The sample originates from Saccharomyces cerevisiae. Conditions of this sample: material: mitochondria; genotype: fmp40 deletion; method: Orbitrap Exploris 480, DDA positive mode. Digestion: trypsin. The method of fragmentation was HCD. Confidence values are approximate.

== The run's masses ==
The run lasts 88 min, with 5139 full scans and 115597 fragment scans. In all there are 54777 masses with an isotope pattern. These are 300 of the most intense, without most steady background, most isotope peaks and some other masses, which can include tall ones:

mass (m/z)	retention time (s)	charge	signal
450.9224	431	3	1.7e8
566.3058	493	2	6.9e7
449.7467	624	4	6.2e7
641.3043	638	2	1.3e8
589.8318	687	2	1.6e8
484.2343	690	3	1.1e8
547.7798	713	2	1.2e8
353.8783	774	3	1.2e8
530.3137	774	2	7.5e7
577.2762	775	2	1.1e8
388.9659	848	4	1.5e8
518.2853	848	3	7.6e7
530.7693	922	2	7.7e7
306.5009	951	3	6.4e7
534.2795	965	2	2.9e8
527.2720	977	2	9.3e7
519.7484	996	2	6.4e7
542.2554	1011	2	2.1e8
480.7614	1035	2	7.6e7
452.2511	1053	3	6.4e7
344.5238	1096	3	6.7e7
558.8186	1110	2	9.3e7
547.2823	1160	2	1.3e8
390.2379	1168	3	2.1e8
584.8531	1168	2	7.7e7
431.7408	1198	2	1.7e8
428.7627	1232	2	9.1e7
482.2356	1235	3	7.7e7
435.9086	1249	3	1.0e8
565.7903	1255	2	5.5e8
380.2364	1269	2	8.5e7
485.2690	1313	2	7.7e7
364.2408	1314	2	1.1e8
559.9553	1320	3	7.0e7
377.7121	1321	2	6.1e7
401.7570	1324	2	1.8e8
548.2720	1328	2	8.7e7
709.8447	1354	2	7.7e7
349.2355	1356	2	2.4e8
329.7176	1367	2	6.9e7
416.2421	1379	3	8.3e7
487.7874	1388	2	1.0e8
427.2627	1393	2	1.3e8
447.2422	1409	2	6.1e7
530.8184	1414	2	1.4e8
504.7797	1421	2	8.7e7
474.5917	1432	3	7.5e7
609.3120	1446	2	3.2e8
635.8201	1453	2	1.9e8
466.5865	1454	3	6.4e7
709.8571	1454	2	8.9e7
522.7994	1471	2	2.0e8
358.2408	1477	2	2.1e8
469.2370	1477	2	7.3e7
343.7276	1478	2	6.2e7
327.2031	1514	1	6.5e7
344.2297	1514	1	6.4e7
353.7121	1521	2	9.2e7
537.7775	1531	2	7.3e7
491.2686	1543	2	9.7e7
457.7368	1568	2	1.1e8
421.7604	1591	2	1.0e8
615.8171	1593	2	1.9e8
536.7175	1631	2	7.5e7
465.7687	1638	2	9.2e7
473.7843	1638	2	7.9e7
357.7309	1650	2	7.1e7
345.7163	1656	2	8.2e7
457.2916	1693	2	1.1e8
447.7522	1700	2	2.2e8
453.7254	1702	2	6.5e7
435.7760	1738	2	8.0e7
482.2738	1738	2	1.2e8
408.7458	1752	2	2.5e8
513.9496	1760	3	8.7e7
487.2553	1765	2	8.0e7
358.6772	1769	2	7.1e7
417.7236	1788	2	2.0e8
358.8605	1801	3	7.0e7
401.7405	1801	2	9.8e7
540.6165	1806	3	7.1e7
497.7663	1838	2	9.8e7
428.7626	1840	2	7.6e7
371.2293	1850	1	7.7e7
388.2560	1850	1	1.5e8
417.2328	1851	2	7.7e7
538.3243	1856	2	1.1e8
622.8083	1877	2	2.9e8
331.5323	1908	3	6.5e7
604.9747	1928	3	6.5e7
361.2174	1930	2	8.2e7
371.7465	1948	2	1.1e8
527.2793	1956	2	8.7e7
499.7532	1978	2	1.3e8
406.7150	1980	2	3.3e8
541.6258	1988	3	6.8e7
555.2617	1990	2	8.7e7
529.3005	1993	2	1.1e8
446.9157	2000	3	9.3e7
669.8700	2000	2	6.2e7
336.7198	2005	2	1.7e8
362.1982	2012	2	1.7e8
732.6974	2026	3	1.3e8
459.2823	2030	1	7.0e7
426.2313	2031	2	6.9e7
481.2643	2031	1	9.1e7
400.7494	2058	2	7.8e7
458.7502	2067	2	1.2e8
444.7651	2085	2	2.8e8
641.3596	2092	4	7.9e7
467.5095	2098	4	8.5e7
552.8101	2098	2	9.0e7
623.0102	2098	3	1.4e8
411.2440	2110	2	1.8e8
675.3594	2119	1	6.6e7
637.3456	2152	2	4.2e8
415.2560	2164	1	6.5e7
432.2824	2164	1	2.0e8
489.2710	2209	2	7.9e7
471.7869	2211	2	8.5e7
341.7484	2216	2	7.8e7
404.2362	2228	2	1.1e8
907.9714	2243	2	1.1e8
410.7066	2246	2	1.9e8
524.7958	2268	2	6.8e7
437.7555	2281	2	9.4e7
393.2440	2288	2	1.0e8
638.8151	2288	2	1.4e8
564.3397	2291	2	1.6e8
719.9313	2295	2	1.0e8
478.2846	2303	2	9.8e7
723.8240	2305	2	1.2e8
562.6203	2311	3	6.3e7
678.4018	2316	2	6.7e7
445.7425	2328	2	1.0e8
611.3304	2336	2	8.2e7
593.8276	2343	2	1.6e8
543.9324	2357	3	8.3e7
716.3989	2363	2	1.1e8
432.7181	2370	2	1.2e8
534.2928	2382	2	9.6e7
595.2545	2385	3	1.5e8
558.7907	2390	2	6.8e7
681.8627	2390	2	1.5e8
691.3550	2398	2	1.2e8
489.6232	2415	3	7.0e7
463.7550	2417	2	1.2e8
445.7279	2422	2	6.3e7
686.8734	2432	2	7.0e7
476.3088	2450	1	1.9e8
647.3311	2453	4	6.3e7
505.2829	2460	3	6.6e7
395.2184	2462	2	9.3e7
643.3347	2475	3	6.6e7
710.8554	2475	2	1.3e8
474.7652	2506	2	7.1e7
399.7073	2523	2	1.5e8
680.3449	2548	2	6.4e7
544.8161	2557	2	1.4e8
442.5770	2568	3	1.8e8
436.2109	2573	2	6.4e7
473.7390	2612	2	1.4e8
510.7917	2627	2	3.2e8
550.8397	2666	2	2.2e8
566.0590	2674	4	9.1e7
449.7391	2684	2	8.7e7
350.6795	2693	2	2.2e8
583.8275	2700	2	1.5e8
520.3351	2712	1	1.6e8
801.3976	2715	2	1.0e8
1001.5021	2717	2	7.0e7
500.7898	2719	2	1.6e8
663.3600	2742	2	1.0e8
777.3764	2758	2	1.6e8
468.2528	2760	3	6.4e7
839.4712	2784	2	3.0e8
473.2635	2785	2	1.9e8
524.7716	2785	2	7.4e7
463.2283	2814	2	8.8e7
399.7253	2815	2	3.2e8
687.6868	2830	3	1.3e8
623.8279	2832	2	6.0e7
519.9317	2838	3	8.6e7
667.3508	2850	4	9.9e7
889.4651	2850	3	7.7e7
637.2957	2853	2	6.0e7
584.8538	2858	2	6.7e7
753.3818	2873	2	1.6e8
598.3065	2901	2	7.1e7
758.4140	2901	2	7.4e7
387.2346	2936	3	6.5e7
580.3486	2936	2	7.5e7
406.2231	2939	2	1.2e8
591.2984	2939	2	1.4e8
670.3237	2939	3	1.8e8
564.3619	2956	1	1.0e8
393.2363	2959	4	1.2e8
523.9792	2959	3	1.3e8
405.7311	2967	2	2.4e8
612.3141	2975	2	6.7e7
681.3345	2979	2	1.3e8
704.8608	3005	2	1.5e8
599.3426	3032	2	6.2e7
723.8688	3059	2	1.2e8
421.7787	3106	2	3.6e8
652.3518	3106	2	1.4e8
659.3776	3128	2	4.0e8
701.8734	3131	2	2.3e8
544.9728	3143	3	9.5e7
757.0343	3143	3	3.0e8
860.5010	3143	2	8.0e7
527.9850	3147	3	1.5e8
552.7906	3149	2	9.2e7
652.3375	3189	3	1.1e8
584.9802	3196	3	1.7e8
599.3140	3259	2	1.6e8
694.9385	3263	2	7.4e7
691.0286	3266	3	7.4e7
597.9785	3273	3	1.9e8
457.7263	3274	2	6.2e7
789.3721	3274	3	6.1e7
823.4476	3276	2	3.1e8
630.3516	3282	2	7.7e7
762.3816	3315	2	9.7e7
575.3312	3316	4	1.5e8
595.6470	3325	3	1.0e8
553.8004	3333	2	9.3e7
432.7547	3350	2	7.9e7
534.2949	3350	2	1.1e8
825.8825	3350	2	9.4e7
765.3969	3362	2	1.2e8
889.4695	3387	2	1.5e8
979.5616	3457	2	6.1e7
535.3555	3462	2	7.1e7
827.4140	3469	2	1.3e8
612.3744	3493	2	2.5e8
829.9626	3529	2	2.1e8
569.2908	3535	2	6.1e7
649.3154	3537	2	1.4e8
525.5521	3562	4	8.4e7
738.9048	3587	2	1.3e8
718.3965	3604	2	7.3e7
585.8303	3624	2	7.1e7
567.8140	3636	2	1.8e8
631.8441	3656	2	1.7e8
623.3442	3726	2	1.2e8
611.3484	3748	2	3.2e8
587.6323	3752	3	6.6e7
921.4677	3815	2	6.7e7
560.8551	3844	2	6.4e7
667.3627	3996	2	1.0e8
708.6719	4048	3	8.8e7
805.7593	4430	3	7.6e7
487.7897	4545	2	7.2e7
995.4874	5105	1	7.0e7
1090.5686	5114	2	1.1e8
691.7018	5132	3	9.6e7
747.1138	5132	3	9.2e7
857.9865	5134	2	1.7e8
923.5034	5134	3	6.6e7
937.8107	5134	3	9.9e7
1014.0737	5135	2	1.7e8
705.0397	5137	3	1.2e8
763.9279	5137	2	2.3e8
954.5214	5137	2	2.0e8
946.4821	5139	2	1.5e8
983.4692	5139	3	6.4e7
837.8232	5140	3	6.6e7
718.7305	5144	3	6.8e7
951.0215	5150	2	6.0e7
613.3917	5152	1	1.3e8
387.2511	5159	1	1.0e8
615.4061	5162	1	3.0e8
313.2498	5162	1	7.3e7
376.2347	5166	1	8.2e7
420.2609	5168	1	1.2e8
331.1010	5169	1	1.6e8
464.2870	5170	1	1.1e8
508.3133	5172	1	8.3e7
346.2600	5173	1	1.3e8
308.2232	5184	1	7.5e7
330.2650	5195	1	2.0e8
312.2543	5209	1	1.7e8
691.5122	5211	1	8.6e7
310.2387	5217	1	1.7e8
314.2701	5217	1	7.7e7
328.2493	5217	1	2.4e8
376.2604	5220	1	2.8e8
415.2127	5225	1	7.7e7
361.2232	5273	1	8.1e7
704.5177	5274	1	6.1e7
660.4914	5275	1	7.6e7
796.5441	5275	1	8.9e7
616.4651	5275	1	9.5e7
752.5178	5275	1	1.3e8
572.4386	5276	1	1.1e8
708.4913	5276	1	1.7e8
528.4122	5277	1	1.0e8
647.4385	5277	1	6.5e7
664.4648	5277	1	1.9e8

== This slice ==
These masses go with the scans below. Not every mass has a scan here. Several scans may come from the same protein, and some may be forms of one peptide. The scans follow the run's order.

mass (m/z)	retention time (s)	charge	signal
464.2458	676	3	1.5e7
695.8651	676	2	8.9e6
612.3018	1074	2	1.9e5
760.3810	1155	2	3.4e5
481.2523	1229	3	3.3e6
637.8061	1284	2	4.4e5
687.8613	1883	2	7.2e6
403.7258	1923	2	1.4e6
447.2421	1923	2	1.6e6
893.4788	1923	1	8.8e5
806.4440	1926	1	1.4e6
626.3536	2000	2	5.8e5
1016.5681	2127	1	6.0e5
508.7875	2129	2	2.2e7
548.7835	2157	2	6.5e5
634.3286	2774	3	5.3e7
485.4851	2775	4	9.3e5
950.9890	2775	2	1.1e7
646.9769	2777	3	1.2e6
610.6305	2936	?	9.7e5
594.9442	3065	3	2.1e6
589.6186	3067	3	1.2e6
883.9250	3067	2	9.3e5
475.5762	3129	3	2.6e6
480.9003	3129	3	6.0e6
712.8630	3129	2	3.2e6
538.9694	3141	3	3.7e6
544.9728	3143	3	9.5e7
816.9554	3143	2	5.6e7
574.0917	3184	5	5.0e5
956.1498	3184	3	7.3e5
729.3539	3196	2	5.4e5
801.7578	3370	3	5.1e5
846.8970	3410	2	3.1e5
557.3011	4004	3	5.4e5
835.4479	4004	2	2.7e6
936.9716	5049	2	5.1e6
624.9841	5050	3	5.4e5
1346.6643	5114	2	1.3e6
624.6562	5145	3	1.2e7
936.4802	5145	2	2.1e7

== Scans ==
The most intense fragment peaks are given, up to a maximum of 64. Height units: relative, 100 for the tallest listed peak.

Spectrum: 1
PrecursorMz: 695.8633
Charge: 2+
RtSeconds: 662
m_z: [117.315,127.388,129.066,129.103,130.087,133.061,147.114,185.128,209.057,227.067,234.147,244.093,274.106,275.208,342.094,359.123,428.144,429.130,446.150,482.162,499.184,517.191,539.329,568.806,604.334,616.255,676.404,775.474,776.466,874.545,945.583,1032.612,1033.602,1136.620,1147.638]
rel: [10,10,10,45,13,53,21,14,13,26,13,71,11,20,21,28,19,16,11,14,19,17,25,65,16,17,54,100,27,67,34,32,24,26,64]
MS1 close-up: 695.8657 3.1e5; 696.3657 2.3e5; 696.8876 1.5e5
Explained peaks:
129.103 → y1-H2O
130.087 → y1-NH3
147.114 → y1
227.067 → b2-NH3
244.093 → b2
274.106 → internal DSA
275.208 → y2
342.094 → b3-NH3
359.123 → b3
428.144 → b4-H2O
429.130 → b4-NH3
446.150 → b4
499.184 → b5-H2O
517.191 → b5
616.255 → b6
676.404 → y6
775.474 → y7
874.545 → y8
945.583 → y9
1032.612 → y10
1147.638 → y11
Hits: {"DQDSAVVSSNIKK": 0.99}
Source protein: Cytochrome b-c1 complex subunit 2, mitochondrial (QCR2, P07257)

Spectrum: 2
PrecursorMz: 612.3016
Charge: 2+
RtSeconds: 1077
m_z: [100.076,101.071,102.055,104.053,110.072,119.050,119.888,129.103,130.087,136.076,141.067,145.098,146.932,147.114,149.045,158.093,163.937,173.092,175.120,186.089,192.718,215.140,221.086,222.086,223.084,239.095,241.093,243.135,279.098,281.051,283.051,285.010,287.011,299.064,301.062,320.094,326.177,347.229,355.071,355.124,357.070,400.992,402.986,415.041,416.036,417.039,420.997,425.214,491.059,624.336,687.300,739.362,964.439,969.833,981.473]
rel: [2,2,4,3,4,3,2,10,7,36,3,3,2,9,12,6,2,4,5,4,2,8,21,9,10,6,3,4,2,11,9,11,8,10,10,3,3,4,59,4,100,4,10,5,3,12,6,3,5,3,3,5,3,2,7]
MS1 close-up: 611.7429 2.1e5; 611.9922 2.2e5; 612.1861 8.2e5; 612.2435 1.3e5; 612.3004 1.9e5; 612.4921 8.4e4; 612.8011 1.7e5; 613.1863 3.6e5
Explained peaks:
101.071 → Q immonium
102.055 → E immonium
129.103 → y1-H2O
130.087 → y1-NH3
136.076 → Y immonium
147.114 → y1
215.140 → a2
243.135 → b2
347.229 → y3
425.214 → y7-H2O^2+
624.336 → y5
739.362 → y6
964.439 → y8-NH3
981.473 → y8
Hits: {"LENQDNYSIK": 0.99}
Source protein: [Pyruvate dehydrogenase [acetyl-transferring]]-phosphatase 2, mitochondrial (PTC6, P25646)

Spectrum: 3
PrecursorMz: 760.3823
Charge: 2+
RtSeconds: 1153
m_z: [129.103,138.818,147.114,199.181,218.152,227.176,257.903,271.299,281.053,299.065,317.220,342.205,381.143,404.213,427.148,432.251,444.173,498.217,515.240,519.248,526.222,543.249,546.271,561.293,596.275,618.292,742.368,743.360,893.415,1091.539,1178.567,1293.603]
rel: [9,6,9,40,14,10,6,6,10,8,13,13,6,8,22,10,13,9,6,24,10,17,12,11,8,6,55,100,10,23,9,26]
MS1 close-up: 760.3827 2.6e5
Explained peaks:
129.103 → y1-H2O
147.114 → y1
199.181 → a2
218.152 → y2
227.176 → b2
342.205 → b3
404.213 → y4
519.248 → y5
546.271 → y11^2+
893.415 → y9
1091.539 → y11
1178.567 → y12
1293.603 → y13
Hits: {"IIDSPTSTSVN[+0.9840]GEAK": 0.98}
Source protein: ATPase expression protein 3 (AEP3, Q12089)

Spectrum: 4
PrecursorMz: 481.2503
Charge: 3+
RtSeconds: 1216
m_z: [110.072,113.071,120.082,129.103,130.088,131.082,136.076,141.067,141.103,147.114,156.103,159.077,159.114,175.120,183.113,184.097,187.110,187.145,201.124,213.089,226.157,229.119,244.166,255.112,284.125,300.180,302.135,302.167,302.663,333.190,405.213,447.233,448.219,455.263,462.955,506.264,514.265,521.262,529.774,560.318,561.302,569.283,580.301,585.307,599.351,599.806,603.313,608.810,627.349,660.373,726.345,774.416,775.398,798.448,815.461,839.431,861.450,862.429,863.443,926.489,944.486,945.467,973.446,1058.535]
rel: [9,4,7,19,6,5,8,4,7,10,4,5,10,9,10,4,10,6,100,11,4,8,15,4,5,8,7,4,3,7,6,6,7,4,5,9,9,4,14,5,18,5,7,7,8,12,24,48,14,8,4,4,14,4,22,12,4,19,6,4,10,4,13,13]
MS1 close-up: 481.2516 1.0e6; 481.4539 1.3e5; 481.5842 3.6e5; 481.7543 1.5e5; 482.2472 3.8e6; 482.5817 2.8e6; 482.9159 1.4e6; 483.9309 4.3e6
Explained peaks:
175.120 → y1
201.124 → a2
229.119 → b2
405.213 → y3
506.264 → y4
514.265 → b4
585.307 → y5-H2O
599.351 → a5
603.313 → y5
627.349 → b5
839.431 → b7
Hits: {"IDRELPDPTTER": 0.99}
Source protein: Cytochrome c oxidase assembly factor 1 (COA1, P40452)

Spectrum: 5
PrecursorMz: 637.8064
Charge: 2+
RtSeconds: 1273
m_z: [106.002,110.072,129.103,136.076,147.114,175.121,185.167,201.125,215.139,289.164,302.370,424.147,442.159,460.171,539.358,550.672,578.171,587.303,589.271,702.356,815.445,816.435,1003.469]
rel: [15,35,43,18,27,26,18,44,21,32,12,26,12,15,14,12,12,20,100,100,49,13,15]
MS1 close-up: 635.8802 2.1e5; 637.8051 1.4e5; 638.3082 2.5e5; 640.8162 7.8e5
Explained peaks:
175.121 → y1
289.164 → y3
442.159 → b5-H2O
460.171 → b5
589.271 → y6
702.356 → y7
815.445 → y8
Hits: {"EGDSAILGQN[+0.9840]GGR": 0.90}
Source protein: [Pyruvate dehydrogenase [acetyl-transferring]]-phosphatase 2, mitochondrial (PTC6, P25646)

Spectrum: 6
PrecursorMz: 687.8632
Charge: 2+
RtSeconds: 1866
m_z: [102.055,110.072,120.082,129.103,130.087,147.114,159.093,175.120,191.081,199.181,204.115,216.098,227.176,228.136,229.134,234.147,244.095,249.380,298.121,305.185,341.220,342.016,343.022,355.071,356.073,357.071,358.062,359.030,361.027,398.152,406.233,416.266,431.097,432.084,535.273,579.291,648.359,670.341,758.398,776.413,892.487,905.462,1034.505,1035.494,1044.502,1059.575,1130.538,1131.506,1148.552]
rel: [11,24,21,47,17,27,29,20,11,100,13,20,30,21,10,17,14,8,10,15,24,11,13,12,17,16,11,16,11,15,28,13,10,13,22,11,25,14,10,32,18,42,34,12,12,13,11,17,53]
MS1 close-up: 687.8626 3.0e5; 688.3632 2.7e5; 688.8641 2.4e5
Explained peaks:
102.055 → E immonium
129.103 → y1-H2O
130.087 → y1-NH3
147.114 → y1
199.181 → a2
216.098 → internal NE-CO
227.176 → b2
228.136 → internal LN
234.147 → y2
244.095 → internal NE
305.185 → y3
341.220 → b3
406.233 → y4
535.273 → y5
648.359 → y6
758.398 → y7-H2O
776.413 → y7
905.462 → y8
1034.505 → y9
1130.538 → y10-H2O
1131.506 → y10-NH3
1148.552 → y10
Hits: {"LLNEEQLETASK": 0.99}
Source protein: ATPase expression protein 3 (AEP3, Q12089)

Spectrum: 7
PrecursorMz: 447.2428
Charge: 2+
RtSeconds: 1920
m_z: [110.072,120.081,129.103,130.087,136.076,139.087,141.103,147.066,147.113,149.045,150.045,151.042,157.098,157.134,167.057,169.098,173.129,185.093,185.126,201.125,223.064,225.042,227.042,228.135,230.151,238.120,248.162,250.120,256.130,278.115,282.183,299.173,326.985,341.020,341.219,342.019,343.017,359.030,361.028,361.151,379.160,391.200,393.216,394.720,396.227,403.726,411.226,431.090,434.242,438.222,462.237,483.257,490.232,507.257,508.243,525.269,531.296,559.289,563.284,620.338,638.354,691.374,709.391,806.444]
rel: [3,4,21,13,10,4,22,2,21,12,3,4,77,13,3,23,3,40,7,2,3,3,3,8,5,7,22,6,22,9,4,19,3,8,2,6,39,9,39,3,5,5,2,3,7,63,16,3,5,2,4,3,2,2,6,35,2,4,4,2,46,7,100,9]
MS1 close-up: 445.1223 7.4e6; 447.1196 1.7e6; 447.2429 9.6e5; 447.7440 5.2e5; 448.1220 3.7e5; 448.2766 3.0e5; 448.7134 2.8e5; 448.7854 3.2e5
Explained peaks:
129.103 → y1-H2O
130.087 → y1-NH3
136.076 → Y immonium
141.103 → internal PA-CO
147.113 → y1
157.098 → a2
169.098 → internal PA
185.093 → b2
228.135 → a3
230.151 → y2-H2O
238.120 → b3-H2O
248.162 → y2
250.120 → internal NY-CO
256.130 → b3
278.115 → internal NY
282.183 → internal PAI
299.173 → internal AIN
361.151 → internal NYT-H2O
379.160 → internal NYT
391.200 → internal INY
393.216 → y3-H2O
394.720 → y7-H2O^2+
396.227 → internal PAIN
403.726 → y7^2+
411.226 → y3
462.237 → internal AINY
483.257 → b5
507.257 → y4-H2O
508.243 → y4-NH3
525.269 → y4
559.289 → internal PAINY
620.338 → y5-H2O
638.354 → y5
691.374 → y6-H2O
709.391 → y6
806.444 → y7
Hits: {"SPAINYTK": 0.99}
Source protein: Cytochrome b-c1 complex subunit 2, mitochondrial (QCR2, P07257)

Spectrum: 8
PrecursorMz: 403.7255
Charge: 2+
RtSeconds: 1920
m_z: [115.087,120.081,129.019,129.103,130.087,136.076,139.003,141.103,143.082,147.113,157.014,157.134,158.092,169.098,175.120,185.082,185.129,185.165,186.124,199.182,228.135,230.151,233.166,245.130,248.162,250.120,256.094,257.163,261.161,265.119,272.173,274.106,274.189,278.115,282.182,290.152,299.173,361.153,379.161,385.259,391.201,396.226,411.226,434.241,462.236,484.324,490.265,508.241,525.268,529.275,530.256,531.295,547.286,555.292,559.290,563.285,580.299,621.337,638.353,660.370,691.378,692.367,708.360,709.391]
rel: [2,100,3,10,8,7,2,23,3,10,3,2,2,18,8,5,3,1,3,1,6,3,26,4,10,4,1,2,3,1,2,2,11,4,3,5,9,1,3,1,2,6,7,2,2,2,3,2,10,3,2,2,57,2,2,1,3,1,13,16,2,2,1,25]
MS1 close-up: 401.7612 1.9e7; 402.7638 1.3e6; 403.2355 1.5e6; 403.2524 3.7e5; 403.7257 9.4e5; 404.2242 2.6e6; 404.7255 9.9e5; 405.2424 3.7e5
Compared with scan 7, this peptide measures about 87.03 Da lighter. The two peak together, so the shorter may have broken off the longer in the ion source. Recurring here: scan 7's y1, y2, y3, y4, y5 and y6. Moved by the same mass: scan 7's b3 to 169.098 (b2 here), b5 to 396.226 (b4 here).
Explained peaks:
129.103 → y1-H2O
130.087 → y1-NH3
136.076 → Y immonium
141.103 → a2
147.113 → y1
169.098 → b2
230.151 → y2-H2O
248.162 → y2
282.182 → b3
299.173 → internal AIN
361.153 → internal NYT-H2O
379.161 → internal NYT
391.201 → internal INY
396.226 → b4
411.226 → y3
462.236 → internal AINY
508.241 → y4-NH3
525.268 → y4
531.295 → a5
559.290 → b5
638.353 → y5
691.378 → y6-H2O
692.367 → y6-NH3
709.391 → y6
Hits: {"PAINYTK": 0.99}
Source protein: Cytochrome b-c1 complex subunit 2, mitochondrial (QCR2, P07257)

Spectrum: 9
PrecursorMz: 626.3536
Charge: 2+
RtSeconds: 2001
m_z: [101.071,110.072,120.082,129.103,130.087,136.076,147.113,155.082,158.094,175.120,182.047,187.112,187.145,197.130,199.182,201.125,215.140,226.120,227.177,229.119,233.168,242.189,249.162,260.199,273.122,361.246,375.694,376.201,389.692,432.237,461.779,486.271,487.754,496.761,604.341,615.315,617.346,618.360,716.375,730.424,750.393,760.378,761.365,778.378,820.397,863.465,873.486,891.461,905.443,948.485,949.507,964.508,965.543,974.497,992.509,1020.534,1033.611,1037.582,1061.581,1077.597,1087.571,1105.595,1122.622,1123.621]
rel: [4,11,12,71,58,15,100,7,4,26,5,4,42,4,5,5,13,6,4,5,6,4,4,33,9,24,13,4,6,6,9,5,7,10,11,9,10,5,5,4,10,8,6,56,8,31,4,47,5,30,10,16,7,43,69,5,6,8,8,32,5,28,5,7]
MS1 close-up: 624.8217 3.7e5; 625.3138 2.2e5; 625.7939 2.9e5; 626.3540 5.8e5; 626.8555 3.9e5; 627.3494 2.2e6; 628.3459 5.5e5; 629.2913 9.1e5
Explained peaks:
129.103 → y1-H2O
130.087 → y1-NH3
136.076 → Y immonium
147.113 → y1
187.145 → a2
197.130 → b2-H2O
201.125 → internal LD-CO
215.140 → b2
229.119 → internal LD
242.189 → y2-H2O
260.199 → y2
361.246 → y3
389.692 → b6^2+
461.779 → y7^2+
486.271 → b4
487.754 → b8-H2O^2+
496.761 → b8^2+
615.315 → b5
617.346 → p-H2O^2+
778.378 → b6
863.465 → a7
891.461 → b7
974.497 → b8-H2O
992.509 → b8
1020.534 → y8-NH3
1077.597 → a9
1105.595 → b9
Hits: {"TLDREYITLK": 0.99}
Source protein: Cytochrome b-c1 complex subunit 2, mitochondrial (QCR2, P07257)

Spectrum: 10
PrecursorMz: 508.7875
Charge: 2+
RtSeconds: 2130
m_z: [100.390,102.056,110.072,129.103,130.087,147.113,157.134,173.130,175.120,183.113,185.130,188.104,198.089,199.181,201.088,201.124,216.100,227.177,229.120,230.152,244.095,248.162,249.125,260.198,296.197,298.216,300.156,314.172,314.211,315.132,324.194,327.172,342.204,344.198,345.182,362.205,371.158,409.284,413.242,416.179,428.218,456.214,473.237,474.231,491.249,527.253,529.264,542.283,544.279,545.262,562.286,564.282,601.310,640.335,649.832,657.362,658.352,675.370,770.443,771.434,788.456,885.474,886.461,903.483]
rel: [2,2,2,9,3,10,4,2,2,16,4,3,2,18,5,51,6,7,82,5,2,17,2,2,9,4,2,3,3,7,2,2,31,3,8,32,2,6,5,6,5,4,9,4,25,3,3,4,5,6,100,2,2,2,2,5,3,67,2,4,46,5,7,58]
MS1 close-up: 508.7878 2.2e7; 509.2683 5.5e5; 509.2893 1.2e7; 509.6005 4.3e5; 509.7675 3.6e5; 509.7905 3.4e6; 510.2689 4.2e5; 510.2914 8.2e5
Explained peaks:
102.056 → E immonium
129.103 → y1-H2O
130.087 → y1-NH3
147.113 → y1
157.134 → internal LA-CO
185.130 → internal LA
188.104 → internal NT-CO
198.089 → internal NT-H2O
199.181 → internal LL-CO
201.088 → internal AE
201.124 → a2
216.100 → internal NT
227.177 → internal LL
229.120 → b2
230.152 → y2-H2O
244.095 → internal EN
248.162 → y2
298.216 → internal LLA
314.172 → internal LAE
314.211 → a3
315.132 → internal AEN
324.194 → b3-H2O
342.204 → b3
344.198 → y3-H2O
345.182 → y3-NH3
362.205 → y3
413.242 → internal DLLA
416.179 → internal AENT
428.218 → internal LAEN
473.237 → y4-H2O
491.249 → y4
544.279 → y5-H2O
545.262 → y5-NH3
562.286 → y5
657.362 → y6-H2O
675.370 → y6
770.443 → y7-H2O
771.434 → y7-NH3
788.456 → y7
885.474 → y8-H2O
886.461 → y8-NH3
903.483 → y8
Hits: {"IDLLAENTK": 0.99}
Source protein: Cytochrome c oxidase assembly factor 1 (COA1, P40452)

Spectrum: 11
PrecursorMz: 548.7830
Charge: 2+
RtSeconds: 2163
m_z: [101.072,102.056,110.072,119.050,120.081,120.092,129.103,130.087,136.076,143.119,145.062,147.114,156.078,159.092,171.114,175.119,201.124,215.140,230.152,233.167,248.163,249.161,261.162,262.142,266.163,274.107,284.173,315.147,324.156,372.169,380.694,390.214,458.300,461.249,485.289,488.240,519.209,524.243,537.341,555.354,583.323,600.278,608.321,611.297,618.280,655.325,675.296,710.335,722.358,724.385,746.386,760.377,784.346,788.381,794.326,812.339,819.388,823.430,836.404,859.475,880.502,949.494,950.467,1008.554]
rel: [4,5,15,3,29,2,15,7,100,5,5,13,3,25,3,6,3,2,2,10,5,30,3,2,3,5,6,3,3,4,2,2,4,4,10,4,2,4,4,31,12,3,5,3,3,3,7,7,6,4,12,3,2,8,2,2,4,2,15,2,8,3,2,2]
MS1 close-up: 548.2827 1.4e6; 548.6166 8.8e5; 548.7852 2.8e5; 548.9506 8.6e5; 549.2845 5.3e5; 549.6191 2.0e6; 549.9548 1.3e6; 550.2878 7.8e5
Explained peaks:
120.081 → F immonium
175.119 → y1
233.167 → a2
261.162 → b2
390.214 → y3
461.249 → y4
608.321 → y5
722.358 → y6
819.388 → y7-NH3
836.404 → y7
949.494 → y8
Hits: {"FLNNFANTR": 0.99}
Source protein: [Pyruvate dehydrogenase [acetyl-transferring]]-phosphatase 2, mitochondrial (PTC6, P25646)

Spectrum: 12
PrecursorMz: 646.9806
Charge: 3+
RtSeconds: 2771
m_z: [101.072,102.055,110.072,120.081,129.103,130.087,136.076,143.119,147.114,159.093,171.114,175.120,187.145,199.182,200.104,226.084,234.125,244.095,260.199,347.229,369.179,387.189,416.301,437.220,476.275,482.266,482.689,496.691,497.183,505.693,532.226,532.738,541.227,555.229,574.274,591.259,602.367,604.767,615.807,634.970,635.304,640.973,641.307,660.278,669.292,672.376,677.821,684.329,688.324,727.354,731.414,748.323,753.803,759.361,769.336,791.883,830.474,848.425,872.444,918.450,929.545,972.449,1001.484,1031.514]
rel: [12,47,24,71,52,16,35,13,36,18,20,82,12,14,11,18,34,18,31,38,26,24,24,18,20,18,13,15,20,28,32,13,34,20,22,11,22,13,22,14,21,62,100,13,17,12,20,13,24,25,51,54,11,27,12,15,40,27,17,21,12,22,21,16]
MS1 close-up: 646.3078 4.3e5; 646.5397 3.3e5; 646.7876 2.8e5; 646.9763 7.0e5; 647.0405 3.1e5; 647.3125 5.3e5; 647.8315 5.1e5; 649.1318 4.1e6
Explained peaks:
102.055 → a1
175.120 → y1
226.084 → b2-H2O
244.095 → b2
416.301 → y3
602.367 → y5
640.973 → p-H2O^3+
641.307 → p-NH3^3+
677.821 → y12^2+
727.354 → y13^2+
731.414 → y6
791.883 → y14^2+
830.474 → y7
848.425 → y15^2+
929.545 → y8
Hits: {"ENLEVSGENVVEADLKR plus a potassium ion in place of a proton (+37.956 Da), site not determined": 0.90}
Source protein: Cytochrome b-c1 complex subunit 2, mitochondrial (QCR2, P07257)

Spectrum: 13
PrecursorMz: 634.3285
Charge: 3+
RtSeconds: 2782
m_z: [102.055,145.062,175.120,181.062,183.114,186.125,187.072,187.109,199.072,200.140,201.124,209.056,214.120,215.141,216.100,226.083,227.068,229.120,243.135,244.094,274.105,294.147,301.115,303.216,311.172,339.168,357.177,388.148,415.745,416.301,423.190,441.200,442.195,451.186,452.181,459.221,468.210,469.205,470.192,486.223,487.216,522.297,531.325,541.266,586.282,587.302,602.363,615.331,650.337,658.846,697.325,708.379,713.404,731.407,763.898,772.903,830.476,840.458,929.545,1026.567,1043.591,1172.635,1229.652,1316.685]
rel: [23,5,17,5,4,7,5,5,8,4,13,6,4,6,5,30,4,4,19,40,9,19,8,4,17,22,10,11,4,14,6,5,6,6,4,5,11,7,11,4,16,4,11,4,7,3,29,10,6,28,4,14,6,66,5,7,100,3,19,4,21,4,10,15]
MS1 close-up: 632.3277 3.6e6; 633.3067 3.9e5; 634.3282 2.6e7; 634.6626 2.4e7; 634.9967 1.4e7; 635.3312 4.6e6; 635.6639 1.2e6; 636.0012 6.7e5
Compared with scan 12, this peptide measures about 37.96 Da lighter. The peaks in common include scan 12's b2, y1, y3, y5, y6, y7 and y8. Moved by the same mass, divided by the ion's charge: that scan's y12^2+ to 658.846, y13^2+ to 708.379, y14^2+ to 772.903.
Explained peaks:
102.055 → a1
145.062 → internal SG
175.120 → y1
186.125 → internal NV-CO
187.072 → internal GE
187.109 → internal VS
200.140 → y3-NH3^2+
201.124 → internal EV-CO
214.120 → internal NV
215.141 → internal LE-CO
216.100 → a2
226.083 → b2-H2O
227.068 → b2-NH3
229.120 → internal EV
243.135 → internal LE
244.094 → b2
274.105 → internal SGE
301.115 → internal GEN
303.216 → y2
339.168 → b3-H2O
357.177 → b3
388.148 → internal SGEN
415.745 → y7^2+
416.301 → y3
468.210 → b4-H2O
486.223 → b4
522.297 → y9^2+
531.325 → y4
602.363 → y5
615.331 → y11^2+
650.337 → y12-NH3^2+
658.846 → y12^2+
708.379 → y13^2+
713.404 → y6-H2O
731.407 → y6
763.898 → y14-H2O^2+
772.903 → y14^2+
830.476 → y7
929.545 → y8
1026.567 → y9-NH3
1043.591 → y9
1172.635 → y10
1229.652 → y11
1316.685 → y12
Hits: {"ENLEVSGENVVEADLKR": 0.99}
Source protein: Cytochrome b-c1 complex subunit 2, mitochondrial (QCR2, P07257)

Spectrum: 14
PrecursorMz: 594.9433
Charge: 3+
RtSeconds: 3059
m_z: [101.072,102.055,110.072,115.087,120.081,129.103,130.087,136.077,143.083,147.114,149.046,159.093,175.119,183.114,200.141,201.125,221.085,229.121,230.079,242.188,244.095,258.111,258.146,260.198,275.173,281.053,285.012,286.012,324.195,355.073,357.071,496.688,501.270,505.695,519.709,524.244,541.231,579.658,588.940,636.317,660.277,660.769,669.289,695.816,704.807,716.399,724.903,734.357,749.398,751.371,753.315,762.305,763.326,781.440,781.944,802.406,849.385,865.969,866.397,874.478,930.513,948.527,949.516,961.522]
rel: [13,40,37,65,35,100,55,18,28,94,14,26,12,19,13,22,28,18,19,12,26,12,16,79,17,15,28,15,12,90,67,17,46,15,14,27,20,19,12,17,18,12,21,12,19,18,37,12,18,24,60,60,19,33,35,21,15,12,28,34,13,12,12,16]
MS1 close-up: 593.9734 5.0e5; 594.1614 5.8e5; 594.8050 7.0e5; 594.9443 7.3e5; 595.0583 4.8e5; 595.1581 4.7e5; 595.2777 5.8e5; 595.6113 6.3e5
Explained peaks: no assignments
Hits: no confident match

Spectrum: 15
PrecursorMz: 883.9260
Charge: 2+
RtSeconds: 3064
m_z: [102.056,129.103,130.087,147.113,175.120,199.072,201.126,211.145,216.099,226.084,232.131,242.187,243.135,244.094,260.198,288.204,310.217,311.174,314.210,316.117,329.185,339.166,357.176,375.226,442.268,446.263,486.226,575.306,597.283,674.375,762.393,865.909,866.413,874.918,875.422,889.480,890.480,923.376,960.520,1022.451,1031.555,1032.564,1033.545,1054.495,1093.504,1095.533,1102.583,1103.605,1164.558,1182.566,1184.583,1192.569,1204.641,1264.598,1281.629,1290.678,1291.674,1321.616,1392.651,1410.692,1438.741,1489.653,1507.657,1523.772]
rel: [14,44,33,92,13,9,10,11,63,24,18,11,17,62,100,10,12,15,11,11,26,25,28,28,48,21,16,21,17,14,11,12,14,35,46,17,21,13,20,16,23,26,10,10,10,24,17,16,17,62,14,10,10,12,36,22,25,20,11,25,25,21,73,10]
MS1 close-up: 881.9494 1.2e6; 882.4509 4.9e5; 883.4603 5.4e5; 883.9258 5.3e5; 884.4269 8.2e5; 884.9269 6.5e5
Against scan 13, the neutral mass is about 134.13 Da lighter. Shared peaks include scan 13's b2, b3 and b4. Moved by the same mass: that scan's y11 to 1095.533 (y10 here), y12 to 1182.566 (y11 here).
Explained peaks:
102.056 → a1
129.103 → y1-H2O
130.087 → y1-NH3
147.113 → y1
216.099 → a2
226.084 → b2-H2O
242.187 → y2-H2O
243.135 → internal LE
244.094 → b2
260.198 → y2
316.117 → internal EAD
329.185 → a3
339.166 → b3-H2O
357.176 → b3
375.226 → y3
446.263 → y4
486.226 → b4
575.306 → y5
674.375 → y6
762.393 → y14^2+
874.918 → p-H2O^2+
875.422 → p-NH3^2+
1095.533 → y10
1164.558 → y11-H2O
1182.566 → y11
1264.598 → y12-NH3
1281.629 → y12
1410.692 → y13
1489.653 → b14-H2O
1507.657 → b14
1523.772 → y14
Hits: {"ENLEVSGENVVEADLK + a sodium ion in place of a proton (+21.982 Da) (site open)": 0.90}
Source protein: Cytochrome b-c1 complex subunit 2, mitochondrial (QCR2, P07257)

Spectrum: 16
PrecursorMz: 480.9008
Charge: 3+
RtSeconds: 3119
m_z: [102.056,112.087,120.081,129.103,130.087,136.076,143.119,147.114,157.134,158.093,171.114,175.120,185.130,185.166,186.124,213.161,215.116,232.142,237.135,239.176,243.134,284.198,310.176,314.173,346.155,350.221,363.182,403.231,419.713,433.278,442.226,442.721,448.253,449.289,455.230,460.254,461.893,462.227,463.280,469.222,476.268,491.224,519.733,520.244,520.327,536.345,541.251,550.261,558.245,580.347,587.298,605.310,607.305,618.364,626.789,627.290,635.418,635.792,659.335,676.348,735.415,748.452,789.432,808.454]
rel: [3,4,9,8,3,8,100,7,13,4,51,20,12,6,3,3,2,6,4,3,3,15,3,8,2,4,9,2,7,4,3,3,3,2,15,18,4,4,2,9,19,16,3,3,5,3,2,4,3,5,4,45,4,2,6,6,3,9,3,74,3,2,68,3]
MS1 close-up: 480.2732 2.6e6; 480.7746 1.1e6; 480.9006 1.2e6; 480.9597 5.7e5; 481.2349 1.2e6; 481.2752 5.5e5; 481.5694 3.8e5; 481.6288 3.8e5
Explained peaks:
102.056 → E immonium
112.087 → R-NH3 immonium
136.076 → Y immonium
143.119 → a2
158.093 → y1-NH3
171.114 → b2
175.120 → y1
403.231 → y3
460.254 → y4
461.893 → y12^3+
462.227 → y12^3+ isotope
541.251 → y9-H2O^2+
550.261 → y9^2+
626.789 → y11-H2O^2+
627.290 → y11-H2O^2+ isotope
635.792 → y11^2+
Hits: {"GLGNPLLYDGVER + a calcium ion in place of two protons (+37.947 Da) (site open)": 0.30}
Source protein: Cytochrome b-c1 complex subunit 2, mitochondrial (QCR2, P07257), if the peptide is right

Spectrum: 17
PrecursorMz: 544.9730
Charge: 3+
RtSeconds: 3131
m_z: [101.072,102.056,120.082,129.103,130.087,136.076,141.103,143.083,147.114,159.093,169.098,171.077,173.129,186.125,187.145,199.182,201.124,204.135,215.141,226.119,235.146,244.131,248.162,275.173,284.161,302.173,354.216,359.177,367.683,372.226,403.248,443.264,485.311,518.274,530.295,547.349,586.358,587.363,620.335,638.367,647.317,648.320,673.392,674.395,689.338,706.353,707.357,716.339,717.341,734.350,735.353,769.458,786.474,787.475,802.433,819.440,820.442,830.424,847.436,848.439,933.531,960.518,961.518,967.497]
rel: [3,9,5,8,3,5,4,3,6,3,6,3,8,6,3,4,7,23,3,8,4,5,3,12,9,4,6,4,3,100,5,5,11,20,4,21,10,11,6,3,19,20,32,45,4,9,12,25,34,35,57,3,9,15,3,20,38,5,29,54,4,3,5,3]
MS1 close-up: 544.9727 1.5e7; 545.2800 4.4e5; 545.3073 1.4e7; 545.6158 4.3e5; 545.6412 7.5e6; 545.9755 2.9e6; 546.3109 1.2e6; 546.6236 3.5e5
Explained peaks:
102.056 → E immonium
120.082 → F immonium
129.103 → y1-H2O
130.087 → y1-NH3
141.103 → internal PA-CO
147.114 → y1
169.098 → internal PA
173.129 → internal SL-CO
186.125 → y2-H2O
187.145 → internal TL-CO
201.124 → internal SL
204.135 → y2
215.141 → internal TL
226.119 → internal PAG
275.173 → y3
284.161 → internal LST-H2O
302.173 → internal LST
354.216 → y4-H2O
367.683 → b6^2+
372.226 → y4
403.248 → b3
485.311 → y5
518.274 → b4
586.358 → y6
647.317 → b5
673.392 → y7
706.353 → a6
716.339 → b6-H2O
734.350 → b6
769.458 → y8-NH3
786.474 → y8
819.440 → a7
847.436 → b7
960.518 → b8
Hits: {"RFVDESLLSTLPAGK": 0.99}
Source protein: Cytochrome b-c1 complex subunit 2, mitochondrial (QCR2, P07257)

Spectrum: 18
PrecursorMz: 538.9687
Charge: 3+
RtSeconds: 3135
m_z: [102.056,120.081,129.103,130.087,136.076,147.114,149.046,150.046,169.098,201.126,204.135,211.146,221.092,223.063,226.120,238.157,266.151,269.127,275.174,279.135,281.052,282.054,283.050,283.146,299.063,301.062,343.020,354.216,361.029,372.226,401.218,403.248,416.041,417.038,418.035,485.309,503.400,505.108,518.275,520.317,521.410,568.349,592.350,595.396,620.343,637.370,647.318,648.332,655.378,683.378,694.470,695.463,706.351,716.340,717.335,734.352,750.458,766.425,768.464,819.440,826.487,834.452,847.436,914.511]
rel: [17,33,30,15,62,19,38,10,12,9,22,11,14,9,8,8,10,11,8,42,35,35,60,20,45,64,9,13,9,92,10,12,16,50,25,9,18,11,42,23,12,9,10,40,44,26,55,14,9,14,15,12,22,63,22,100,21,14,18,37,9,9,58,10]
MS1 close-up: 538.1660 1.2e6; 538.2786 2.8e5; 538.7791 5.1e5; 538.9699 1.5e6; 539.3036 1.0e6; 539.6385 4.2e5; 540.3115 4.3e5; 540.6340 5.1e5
Against scan 17, the neutral mass is about 18.01 Da lighter. Recurring here: that scan's b5, b6, b7, y1, y2, y3, y4 and y5. Shifted by that mass: scan 17's y6 to 568.349, y7 to 655.378, y8 to 768.464.
Explained peaks:
102.056 → E immonium
120.081 → F immonium
129.103 → y1-H2O
130.087 → y1-NH3
147.114 → y1
204.135 → y2
226.120 → internal PAG
275.174 → y3
354.216 → y4-H2O
372.226 → y4
403.248 → b3
485.309 → y5
518.275 → b4
568.349 → y6
637.370 → y7-H2O
647.318 → b5
655.378 → y7
706.351 → a6
716.340 → b6-H2O
734.352 → b6
750.458 → y8-H2O
768.464 → y8
819.440 → a7
847.436 → b7
Hits: {"RFVDESLLST[-18.0106]LPAGK": 0.80, "RFVDESLLS[-18.0106]TLPAGK": 0.10}
Localization is not certain.
Source protein: Cytochrome b-c1 complex subunit 2, mitochondrial (QCR2, P07257)

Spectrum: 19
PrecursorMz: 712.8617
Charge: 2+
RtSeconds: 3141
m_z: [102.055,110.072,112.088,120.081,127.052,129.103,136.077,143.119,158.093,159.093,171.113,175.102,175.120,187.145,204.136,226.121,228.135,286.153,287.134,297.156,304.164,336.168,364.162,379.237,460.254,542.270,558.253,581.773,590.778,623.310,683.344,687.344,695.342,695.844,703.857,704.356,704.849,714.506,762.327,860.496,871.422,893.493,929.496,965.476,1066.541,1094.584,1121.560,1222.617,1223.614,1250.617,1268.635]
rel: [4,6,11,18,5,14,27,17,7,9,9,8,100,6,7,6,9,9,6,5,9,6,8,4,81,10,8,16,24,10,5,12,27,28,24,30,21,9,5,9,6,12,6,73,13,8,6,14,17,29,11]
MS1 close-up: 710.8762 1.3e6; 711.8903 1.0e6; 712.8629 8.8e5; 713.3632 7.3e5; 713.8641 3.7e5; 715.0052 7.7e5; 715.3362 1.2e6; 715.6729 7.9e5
Explained peaks:
102.055 → E immonium
112.088 → R-NH3 immonium
136.077 → Y immonium
143.119 → a2
158.093 → y1-NH3
171.113 → b2
175.120 → y1
228.135 → b3
286.153 → y2-H2O
287.134 → y2-NH3
304.164 → y2
460.254 → y4
542.270 → y9^2+
590.778 → y10-NH3^2+
703.857 → p-H2O^2+
704.356 → p-NH3^2+
965.476 → b9
1066.541 → y9-NH3
1121.560 → b11
1222.617 → a12
1223.614 → a12 isotope
1250.617 → b12
Hits: {"GLGNPLLYDGVER + a sodium ion in place of a proton (+21.982 Da) (site open)": 0.90}
Source protein: Cytochrome b-c1 complex subunit 2, mitochondrial (QCR2, P07257)

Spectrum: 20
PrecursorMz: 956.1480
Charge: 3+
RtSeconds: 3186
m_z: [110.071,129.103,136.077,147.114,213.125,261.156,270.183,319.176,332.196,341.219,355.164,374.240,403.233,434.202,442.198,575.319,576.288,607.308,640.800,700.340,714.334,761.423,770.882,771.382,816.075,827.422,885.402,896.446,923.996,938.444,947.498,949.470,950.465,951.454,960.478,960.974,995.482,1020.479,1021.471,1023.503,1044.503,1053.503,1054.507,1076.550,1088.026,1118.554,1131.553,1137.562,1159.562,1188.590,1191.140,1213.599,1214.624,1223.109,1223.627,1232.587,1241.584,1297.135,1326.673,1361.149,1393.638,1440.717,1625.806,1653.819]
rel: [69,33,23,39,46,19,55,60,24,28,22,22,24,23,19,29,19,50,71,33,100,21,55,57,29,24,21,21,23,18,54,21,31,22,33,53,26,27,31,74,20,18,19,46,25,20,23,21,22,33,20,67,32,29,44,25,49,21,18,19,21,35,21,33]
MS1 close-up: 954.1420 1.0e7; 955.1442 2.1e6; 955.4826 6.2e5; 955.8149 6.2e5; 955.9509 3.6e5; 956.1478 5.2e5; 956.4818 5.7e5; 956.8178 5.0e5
Explained peaks:
110.071 → H immonium
129.103 → y1-H2O
147.114 → y1
332.196 → y3
403.233 → y4
575.319 → y6
576.288 → b10^2+
607.308 → y11^2+
640.800 → b11^2+
714.334 → b12^2+
761.423 → y8
770.882 → b13^2+
771.382 → b13^2+ isotope
827.422 → b14^2+
947.498 → y9
950.465 → p-NH3^3+
951.454 → b16-H2O^2+
960.478 → b16^2+
960.974 → b16^2+ isotope
1044.503 → b17-H2O^2+
1053.503 → b17^2+
1076.550 → y10
1088.026 → b18-H2O^2+
1137.562 → b19-H2O^2+
1188.590 → b20-NH3^2+
1213.599 → y11
1232.587 → b21^2+
1326.673 → y12
1653.819 → b14
Hits: {"LVADRNTHDEEFLIHEWSVTAAGQK": 0.90}
Source protein: Cytochrome c oxidase assembly factor 1 (COA1, P40452)

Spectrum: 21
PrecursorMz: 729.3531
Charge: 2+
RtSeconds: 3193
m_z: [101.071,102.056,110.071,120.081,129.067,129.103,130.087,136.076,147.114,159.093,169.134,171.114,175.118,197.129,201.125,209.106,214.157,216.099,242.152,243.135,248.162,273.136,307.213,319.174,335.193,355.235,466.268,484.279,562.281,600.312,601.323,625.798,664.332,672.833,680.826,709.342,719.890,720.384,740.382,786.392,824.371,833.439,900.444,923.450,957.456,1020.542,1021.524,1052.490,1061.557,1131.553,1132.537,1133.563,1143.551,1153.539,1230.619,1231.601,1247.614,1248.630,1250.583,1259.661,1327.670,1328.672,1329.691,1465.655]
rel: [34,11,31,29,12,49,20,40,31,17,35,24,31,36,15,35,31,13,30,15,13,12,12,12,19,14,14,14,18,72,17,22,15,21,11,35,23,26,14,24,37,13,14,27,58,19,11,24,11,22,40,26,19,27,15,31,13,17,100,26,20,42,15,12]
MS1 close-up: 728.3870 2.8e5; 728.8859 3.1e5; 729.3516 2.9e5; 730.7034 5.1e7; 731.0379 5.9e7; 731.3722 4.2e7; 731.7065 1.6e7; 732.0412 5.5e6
Explained peaks:
159.093 → W immonium
175.118 → y1
201.125 → b2
600.312 → y5
786.392 → y6
900.444 → y7
957.456 → y8
1143.551 → y9
Hits: {"LSNWGNWPNVDR": 0.99}
Source protein: [Pyruvate dehydrogenase [acetyl-transferring]]-phosphatase 2, mitochondrial (PTC6, P25646)

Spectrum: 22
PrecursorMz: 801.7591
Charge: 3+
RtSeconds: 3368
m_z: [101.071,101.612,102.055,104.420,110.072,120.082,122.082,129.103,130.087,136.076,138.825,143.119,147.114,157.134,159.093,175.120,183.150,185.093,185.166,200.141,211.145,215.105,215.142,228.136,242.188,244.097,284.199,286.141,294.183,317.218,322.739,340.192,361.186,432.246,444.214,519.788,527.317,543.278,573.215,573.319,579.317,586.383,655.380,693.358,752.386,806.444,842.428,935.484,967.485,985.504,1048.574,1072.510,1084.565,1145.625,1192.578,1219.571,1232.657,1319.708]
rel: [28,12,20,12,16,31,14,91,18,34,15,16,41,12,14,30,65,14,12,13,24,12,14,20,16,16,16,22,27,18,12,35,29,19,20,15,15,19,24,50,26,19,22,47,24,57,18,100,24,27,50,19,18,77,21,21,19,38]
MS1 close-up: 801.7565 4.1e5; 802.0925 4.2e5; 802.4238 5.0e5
Explained peaks:
101.071 → Q immonium
102.055 → E immonium
120.082 → F immonium
129.103 → y1-H2O
130.087 → y1-NH3
147.114 → y1
183.150 → internal PI-CO
185.093 → internal SP
200.141 → internal VQ-CO
211.145 → internal PI
228.136 → internal VQ
242.188 → b2
286.141 → internal N[+0.9840]AV
317.218 → y3
340.192 → b3-NH3
432.246 → y4
527.317 → b5
573.319 → y10^2+
579.317 → y5
655.380 → b6
693.358 → y6
752.386 → b7-NH3
806.444 → y7
935.484 → y8
967.485 → b9-H2O
985.504 → b9
1048.574 → y9
1084.565 → b10
1145.625 → y10
1232.657 → y11
1319.708 → y12
Hits: {"LKN[+0.9840]AVQNESVSSPIELNFDAVK": 0.95}
Source protein: Cytochrome b-c1 complex subunit 2, mitochondrial (QCR2, P07257)

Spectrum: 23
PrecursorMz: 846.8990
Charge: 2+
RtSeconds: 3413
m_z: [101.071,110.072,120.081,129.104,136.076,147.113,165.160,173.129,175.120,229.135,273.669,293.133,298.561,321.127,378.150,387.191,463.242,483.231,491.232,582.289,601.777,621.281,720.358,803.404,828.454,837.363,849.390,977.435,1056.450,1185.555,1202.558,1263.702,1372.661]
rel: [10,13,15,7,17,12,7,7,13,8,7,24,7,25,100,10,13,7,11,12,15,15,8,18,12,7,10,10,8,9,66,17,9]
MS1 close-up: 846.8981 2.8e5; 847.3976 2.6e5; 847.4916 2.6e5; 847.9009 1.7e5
Explained peaks:
101.071 → Q immonium
120.081 → F immonium
129.104 → y1-H2O
147.113 → y1
293.133 → a2
321.127 → b2
378.150 → b3
387.191 → y3-H2O
463.242 → a4
491.232 → b4
582.289 → internal PQQEV
601.777 → y10^2+
621.281 → y5
849.390 → y7
977.435 → y8
1202.558 → y10
1372.661 → y12
Hits: {"[+42.0106]-MFGLPQQEVSEEEK": 0.99}
Source protein: Mitochondrial import receptor subunit TOM5 (TOM5, P80967)

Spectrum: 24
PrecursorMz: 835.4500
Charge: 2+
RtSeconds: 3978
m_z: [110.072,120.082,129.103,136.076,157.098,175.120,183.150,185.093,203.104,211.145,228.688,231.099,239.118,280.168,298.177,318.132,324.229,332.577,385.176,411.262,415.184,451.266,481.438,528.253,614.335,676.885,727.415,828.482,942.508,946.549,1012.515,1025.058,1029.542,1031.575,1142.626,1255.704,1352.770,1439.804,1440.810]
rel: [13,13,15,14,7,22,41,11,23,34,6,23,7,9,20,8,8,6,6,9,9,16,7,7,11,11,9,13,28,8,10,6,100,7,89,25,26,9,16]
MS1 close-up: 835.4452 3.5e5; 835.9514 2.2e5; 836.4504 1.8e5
Explained peaks:
136.076 → Y immonium
157.098 → internal SP-CO
175.120 → y1
183.150 → internal PI-CO
185.093 → internal SP
203.104 → a2
211.145 → internal PI
231.099 → b2
280.168 → internal SPI-H2O
298.177 → internal SPI
318.132 → b3
324.229 → internal PII
411.262 → internal SPII
415.184 → b4
451.266 → y3
614.335 → y4
676.885 → y11^2+
727.415 → y5
942.508 → y7
1012.515 → y8-NH3
1029.542 → y8
1142.626 → y9
1255.704 → y10
1352.770 → y11
1439.804 → y12
1440.810 → y12 isotope
Hits: {"TESPIISNTLYYIR": 0.99}
Source protein: Cytochrome c oxidase assembly factor 1 (COA1, P40452)

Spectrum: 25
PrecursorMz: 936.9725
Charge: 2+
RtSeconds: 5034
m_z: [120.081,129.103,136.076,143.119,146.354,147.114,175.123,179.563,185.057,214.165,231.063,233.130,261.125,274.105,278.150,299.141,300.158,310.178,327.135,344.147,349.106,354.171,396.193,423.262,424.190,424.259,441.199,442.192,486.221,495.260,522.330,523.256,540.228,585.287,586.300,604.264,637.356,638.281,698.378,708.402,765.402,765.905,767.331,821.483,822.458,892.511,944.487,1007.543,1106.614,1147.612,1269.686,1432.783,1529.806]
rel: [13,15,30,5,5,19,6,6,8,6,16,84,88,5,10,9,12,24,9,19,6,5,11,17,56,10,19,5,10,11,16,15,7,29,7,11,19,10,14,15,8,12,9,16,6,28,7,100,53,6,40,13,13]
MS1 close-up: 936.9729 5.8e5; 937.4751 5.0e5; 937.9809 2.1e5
Explained peaks:
129.103 → y1-H2O
136.076 → Y immonium
147.114 → y1
231.063 → b2
233.130 → internal PY-CO
261.125 → internal PY
299.141 → internal YY-CO
300.158 → internal N[+0.9840]AL
310.178 → y2
327.135 → internal YY
344.147 → b3
423.262 → y3
424.190 → internal PYY
441.199 → b4
522.330 → y4
523.256 → internal PYYV
604.264 → b5
637.356 → y5
638.281 → internal PYYVN[+0.9840]
708.402 → y6
765.402 → y13^2+
765.905 → y13^2+ isotope
767.331 → b6
821.483 → y7
892.511 → y8
1007.543 → y9
1106.614 → y10
1269.686 → y11
1529.806 → y13
Hits: {"DDLPYYVN[+0.9840]ALADVLYK": 0.99}
Source protein: Cytochrome b-c1 complex subunit 2, mitochondrial (QCR2, P07257)

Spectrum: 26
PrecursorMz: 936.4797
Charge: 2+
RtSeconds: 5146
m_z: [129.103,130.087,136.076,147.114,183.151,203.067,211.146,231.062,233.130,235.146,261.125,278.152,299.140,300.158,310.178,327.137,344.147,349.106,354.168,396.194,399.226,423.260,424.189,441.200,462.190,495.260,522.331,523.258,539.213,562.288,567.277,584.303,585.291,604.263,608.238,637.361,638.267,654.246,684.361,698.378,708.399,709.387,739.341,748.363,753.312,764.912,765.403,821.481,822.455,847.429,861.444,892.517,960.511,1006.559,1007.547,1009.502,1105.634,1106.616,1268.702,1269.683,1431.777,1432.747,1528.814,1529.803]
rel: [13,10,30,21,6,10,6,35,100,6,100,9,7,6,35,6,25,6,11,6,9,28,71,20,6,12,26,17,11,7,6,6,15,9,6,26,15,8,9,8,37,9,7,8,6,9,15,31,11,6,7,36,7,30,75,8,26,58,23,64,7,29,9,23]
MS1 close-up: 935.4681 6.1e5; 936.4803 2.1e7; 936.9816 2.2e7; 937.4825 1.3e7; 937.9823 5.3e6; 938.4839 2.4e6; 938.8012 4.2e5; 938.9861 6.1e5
Relative to scan 25, this peptide measures about 0.99 Da lighter. Shared peaks include scan 25's y1, y2, y3, y4, y5, y6, y7 and y8. Shifted by that mass, divided by the ion's charge: that scan's y9 to 1006.559, y10 to 1105.634, y11 to 1268.702, y13 to 1528.814, y13^2+ to 764.912.
Explained peaks:
129.103 → y1-H2O
130.087 → y1-NH3
136.076 → Y immonium
147.114 → y1
203.067 → a2
231.062 → b2
300.158 → internal LAD
310.178 → y2
344.147 → b3
399.226 → internal LADV
423.260 → y3
424.189 → internal PYY
441.200 → b4
522.331 → y4
523.258 → internal PYYV
604.263 → b5
637.361 → y5
708.399 → y6
764.912 → y13^2+
821.481 → y7
892.517 → y8
1006.559 → y9
1105.634 → y10
1268.702 → y11
1431.777 → y12
1528.814 → y13
Hits: {"DDLPYYVNALADVLYK": 0.99}
Source protein: Cytochrome b-c1 complex subunit 2, mitochondrial (QCR2, P07257)

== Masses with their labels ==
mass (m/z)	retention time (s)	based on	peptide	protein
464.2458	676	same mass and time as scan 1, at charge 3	DQDSAVVSSNIKK	QCR2
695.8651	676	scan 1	DQDSAVVSSNIKK	QCR2
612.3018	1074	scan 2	LENQDNYSIK	PTC6
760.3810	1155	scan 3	IIDSPTSTSVN[+0.9840]GEAK	AEP3
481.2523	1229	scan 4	IDRELPDPTTER	COA1
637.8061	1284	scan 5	EGDSAILGQN[+0.9840]GGR	PTC6
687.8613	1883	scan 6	LLNEEQLETASK	AEP3
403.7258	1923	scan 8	PAINYTK	QCR2
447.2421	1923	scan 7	SPAINYTK	QCR2
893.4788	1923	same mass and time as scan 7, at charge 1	SPAINYTK	QCR2
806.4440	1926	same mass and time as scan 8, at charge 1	PAINYTK	QCR2
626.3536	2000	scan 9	TLDREYITLK	QCR2
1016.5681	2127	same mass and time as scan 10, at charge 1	IDLLAENTK	COA1
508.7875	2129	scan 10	IDLLAENTK	COA1
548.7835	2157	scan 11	FLNNFANTR	PTC6
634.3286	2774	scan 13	ENLEVSGENVVEADLKR	QCR2
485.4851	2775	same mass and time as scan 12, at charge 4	ENLEVSGENVVEADLKR, carrying a potassium ion in place of a proton (+37.956 Da) at an undetermined site	QCR2
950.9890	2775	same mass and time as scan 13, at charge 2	ENLEVSGENVVEADLKR	QCR2
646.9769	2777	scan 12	ENLEVSGENVVEADLKR plus a potassium ion in place of a proton (+37.956 Da), site not determined	QCR2
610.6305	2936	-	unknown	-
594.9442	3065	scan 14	unknown	-
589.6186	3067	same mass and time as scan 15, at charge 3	ENLEVSGENVVEADLK and a sodium ion in place of a proton (+21.982 Da), position not fixed by the fragments	QCR2
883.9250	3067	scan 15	ENLEVSGENVVEADLK with a sodium ion in place of a proton (+21.982 Da); the site is not settled	QCR2
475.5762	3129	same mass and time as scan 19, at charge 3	GLGNPLLYDGVER and a sodium ion in place of a proton (+21.982 Da), position not fixed by the fragments	QCR2
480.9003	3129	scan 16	GLGNPLLYDGVER, carrying a calcium ion in place of two protons (+37.947 Da) at an undetermined site (only a guess)	QCR2, if the peptide is right
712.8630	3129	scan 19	GLGNPLLYDGVER plus a sodium ion in place of a proton (+21.982 Da), site not determined	QCR2
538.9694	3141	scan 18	RFVDESLLST[-18.0106]LPAGK (site uncertain)	QCR2
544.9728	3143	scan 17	RFVDESLLSTLPAGK	QCR2
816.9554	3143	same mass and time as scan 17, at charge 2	RFVDESLLSTLPAGK	QCR2
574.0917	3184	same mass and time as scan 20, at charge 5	LVADRNTHDEEFLIHEWSVTAAGQK	COA1
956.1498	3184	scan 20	LVADRNTHDEEFLIHEWSVTAAGQK	COA1
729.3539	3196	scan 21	LSNWGNWPNVDR	PTC6
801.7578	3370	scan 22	LKN[+0.9840]AVQNESVSSPIELNFDAVK	QCR2
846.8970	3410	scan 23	[+42.0106]-MFGLPQQEVSEEEK	TOM5
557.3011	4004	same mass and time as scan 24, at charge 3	TESPIISNTLYYIR	COA1
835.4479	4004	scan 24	TESPIISNTLYYIR	COA1
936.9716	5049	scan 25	DDLPYYVN[+0.9840]ALADVLYK	QCR2
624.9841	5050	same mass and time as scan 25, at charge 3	DDLPYYVN[+0.9840]ALADVLYK	QCR2
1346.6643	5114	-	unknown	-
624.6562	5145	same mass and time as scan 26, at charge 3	DDLPYYVNALADVLYK	QCR2
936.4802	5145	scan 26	DDLPYYVNALADVLYK	QCR2

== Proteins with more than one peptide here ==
- Scans 1, 7, 8, 9, 12, 13, 15, 17, 18, 19, 22, 25 and 26: 10 peptides of Cytochrome b-c1 complex subunit 2, mitochondrial (QCR2, P07257). These scans cover residues 81-90, 96-111, 154-166, 183-213, 291-303 and 315-344 of its 368 residues. Scan 16 may belong here too.
- Scans 2, 5, 11 and 21: 4 peptides of [Pyruvate dehydrogenase [acetyl-transferring]]-phosphatase 2, mitochondrial (PTC6, P25646). These scans cover residues 40-49, 147-159, 294-302 and 411-422 of its 442 residues.
- Scans 3 and 6: 2 peptides of ATPase expression protein 3 (AEP3, Q12089). These scans cover residues 47-61 and 370-381 of its 606 residues.
- Scans 4, 10, 20 and 24: 4 peptides of Cytochrome c oxidase assembly factor 1 (COA1, P40452). These scans cover residues 59-70, 97-110 and 161-194 of its 197 residues.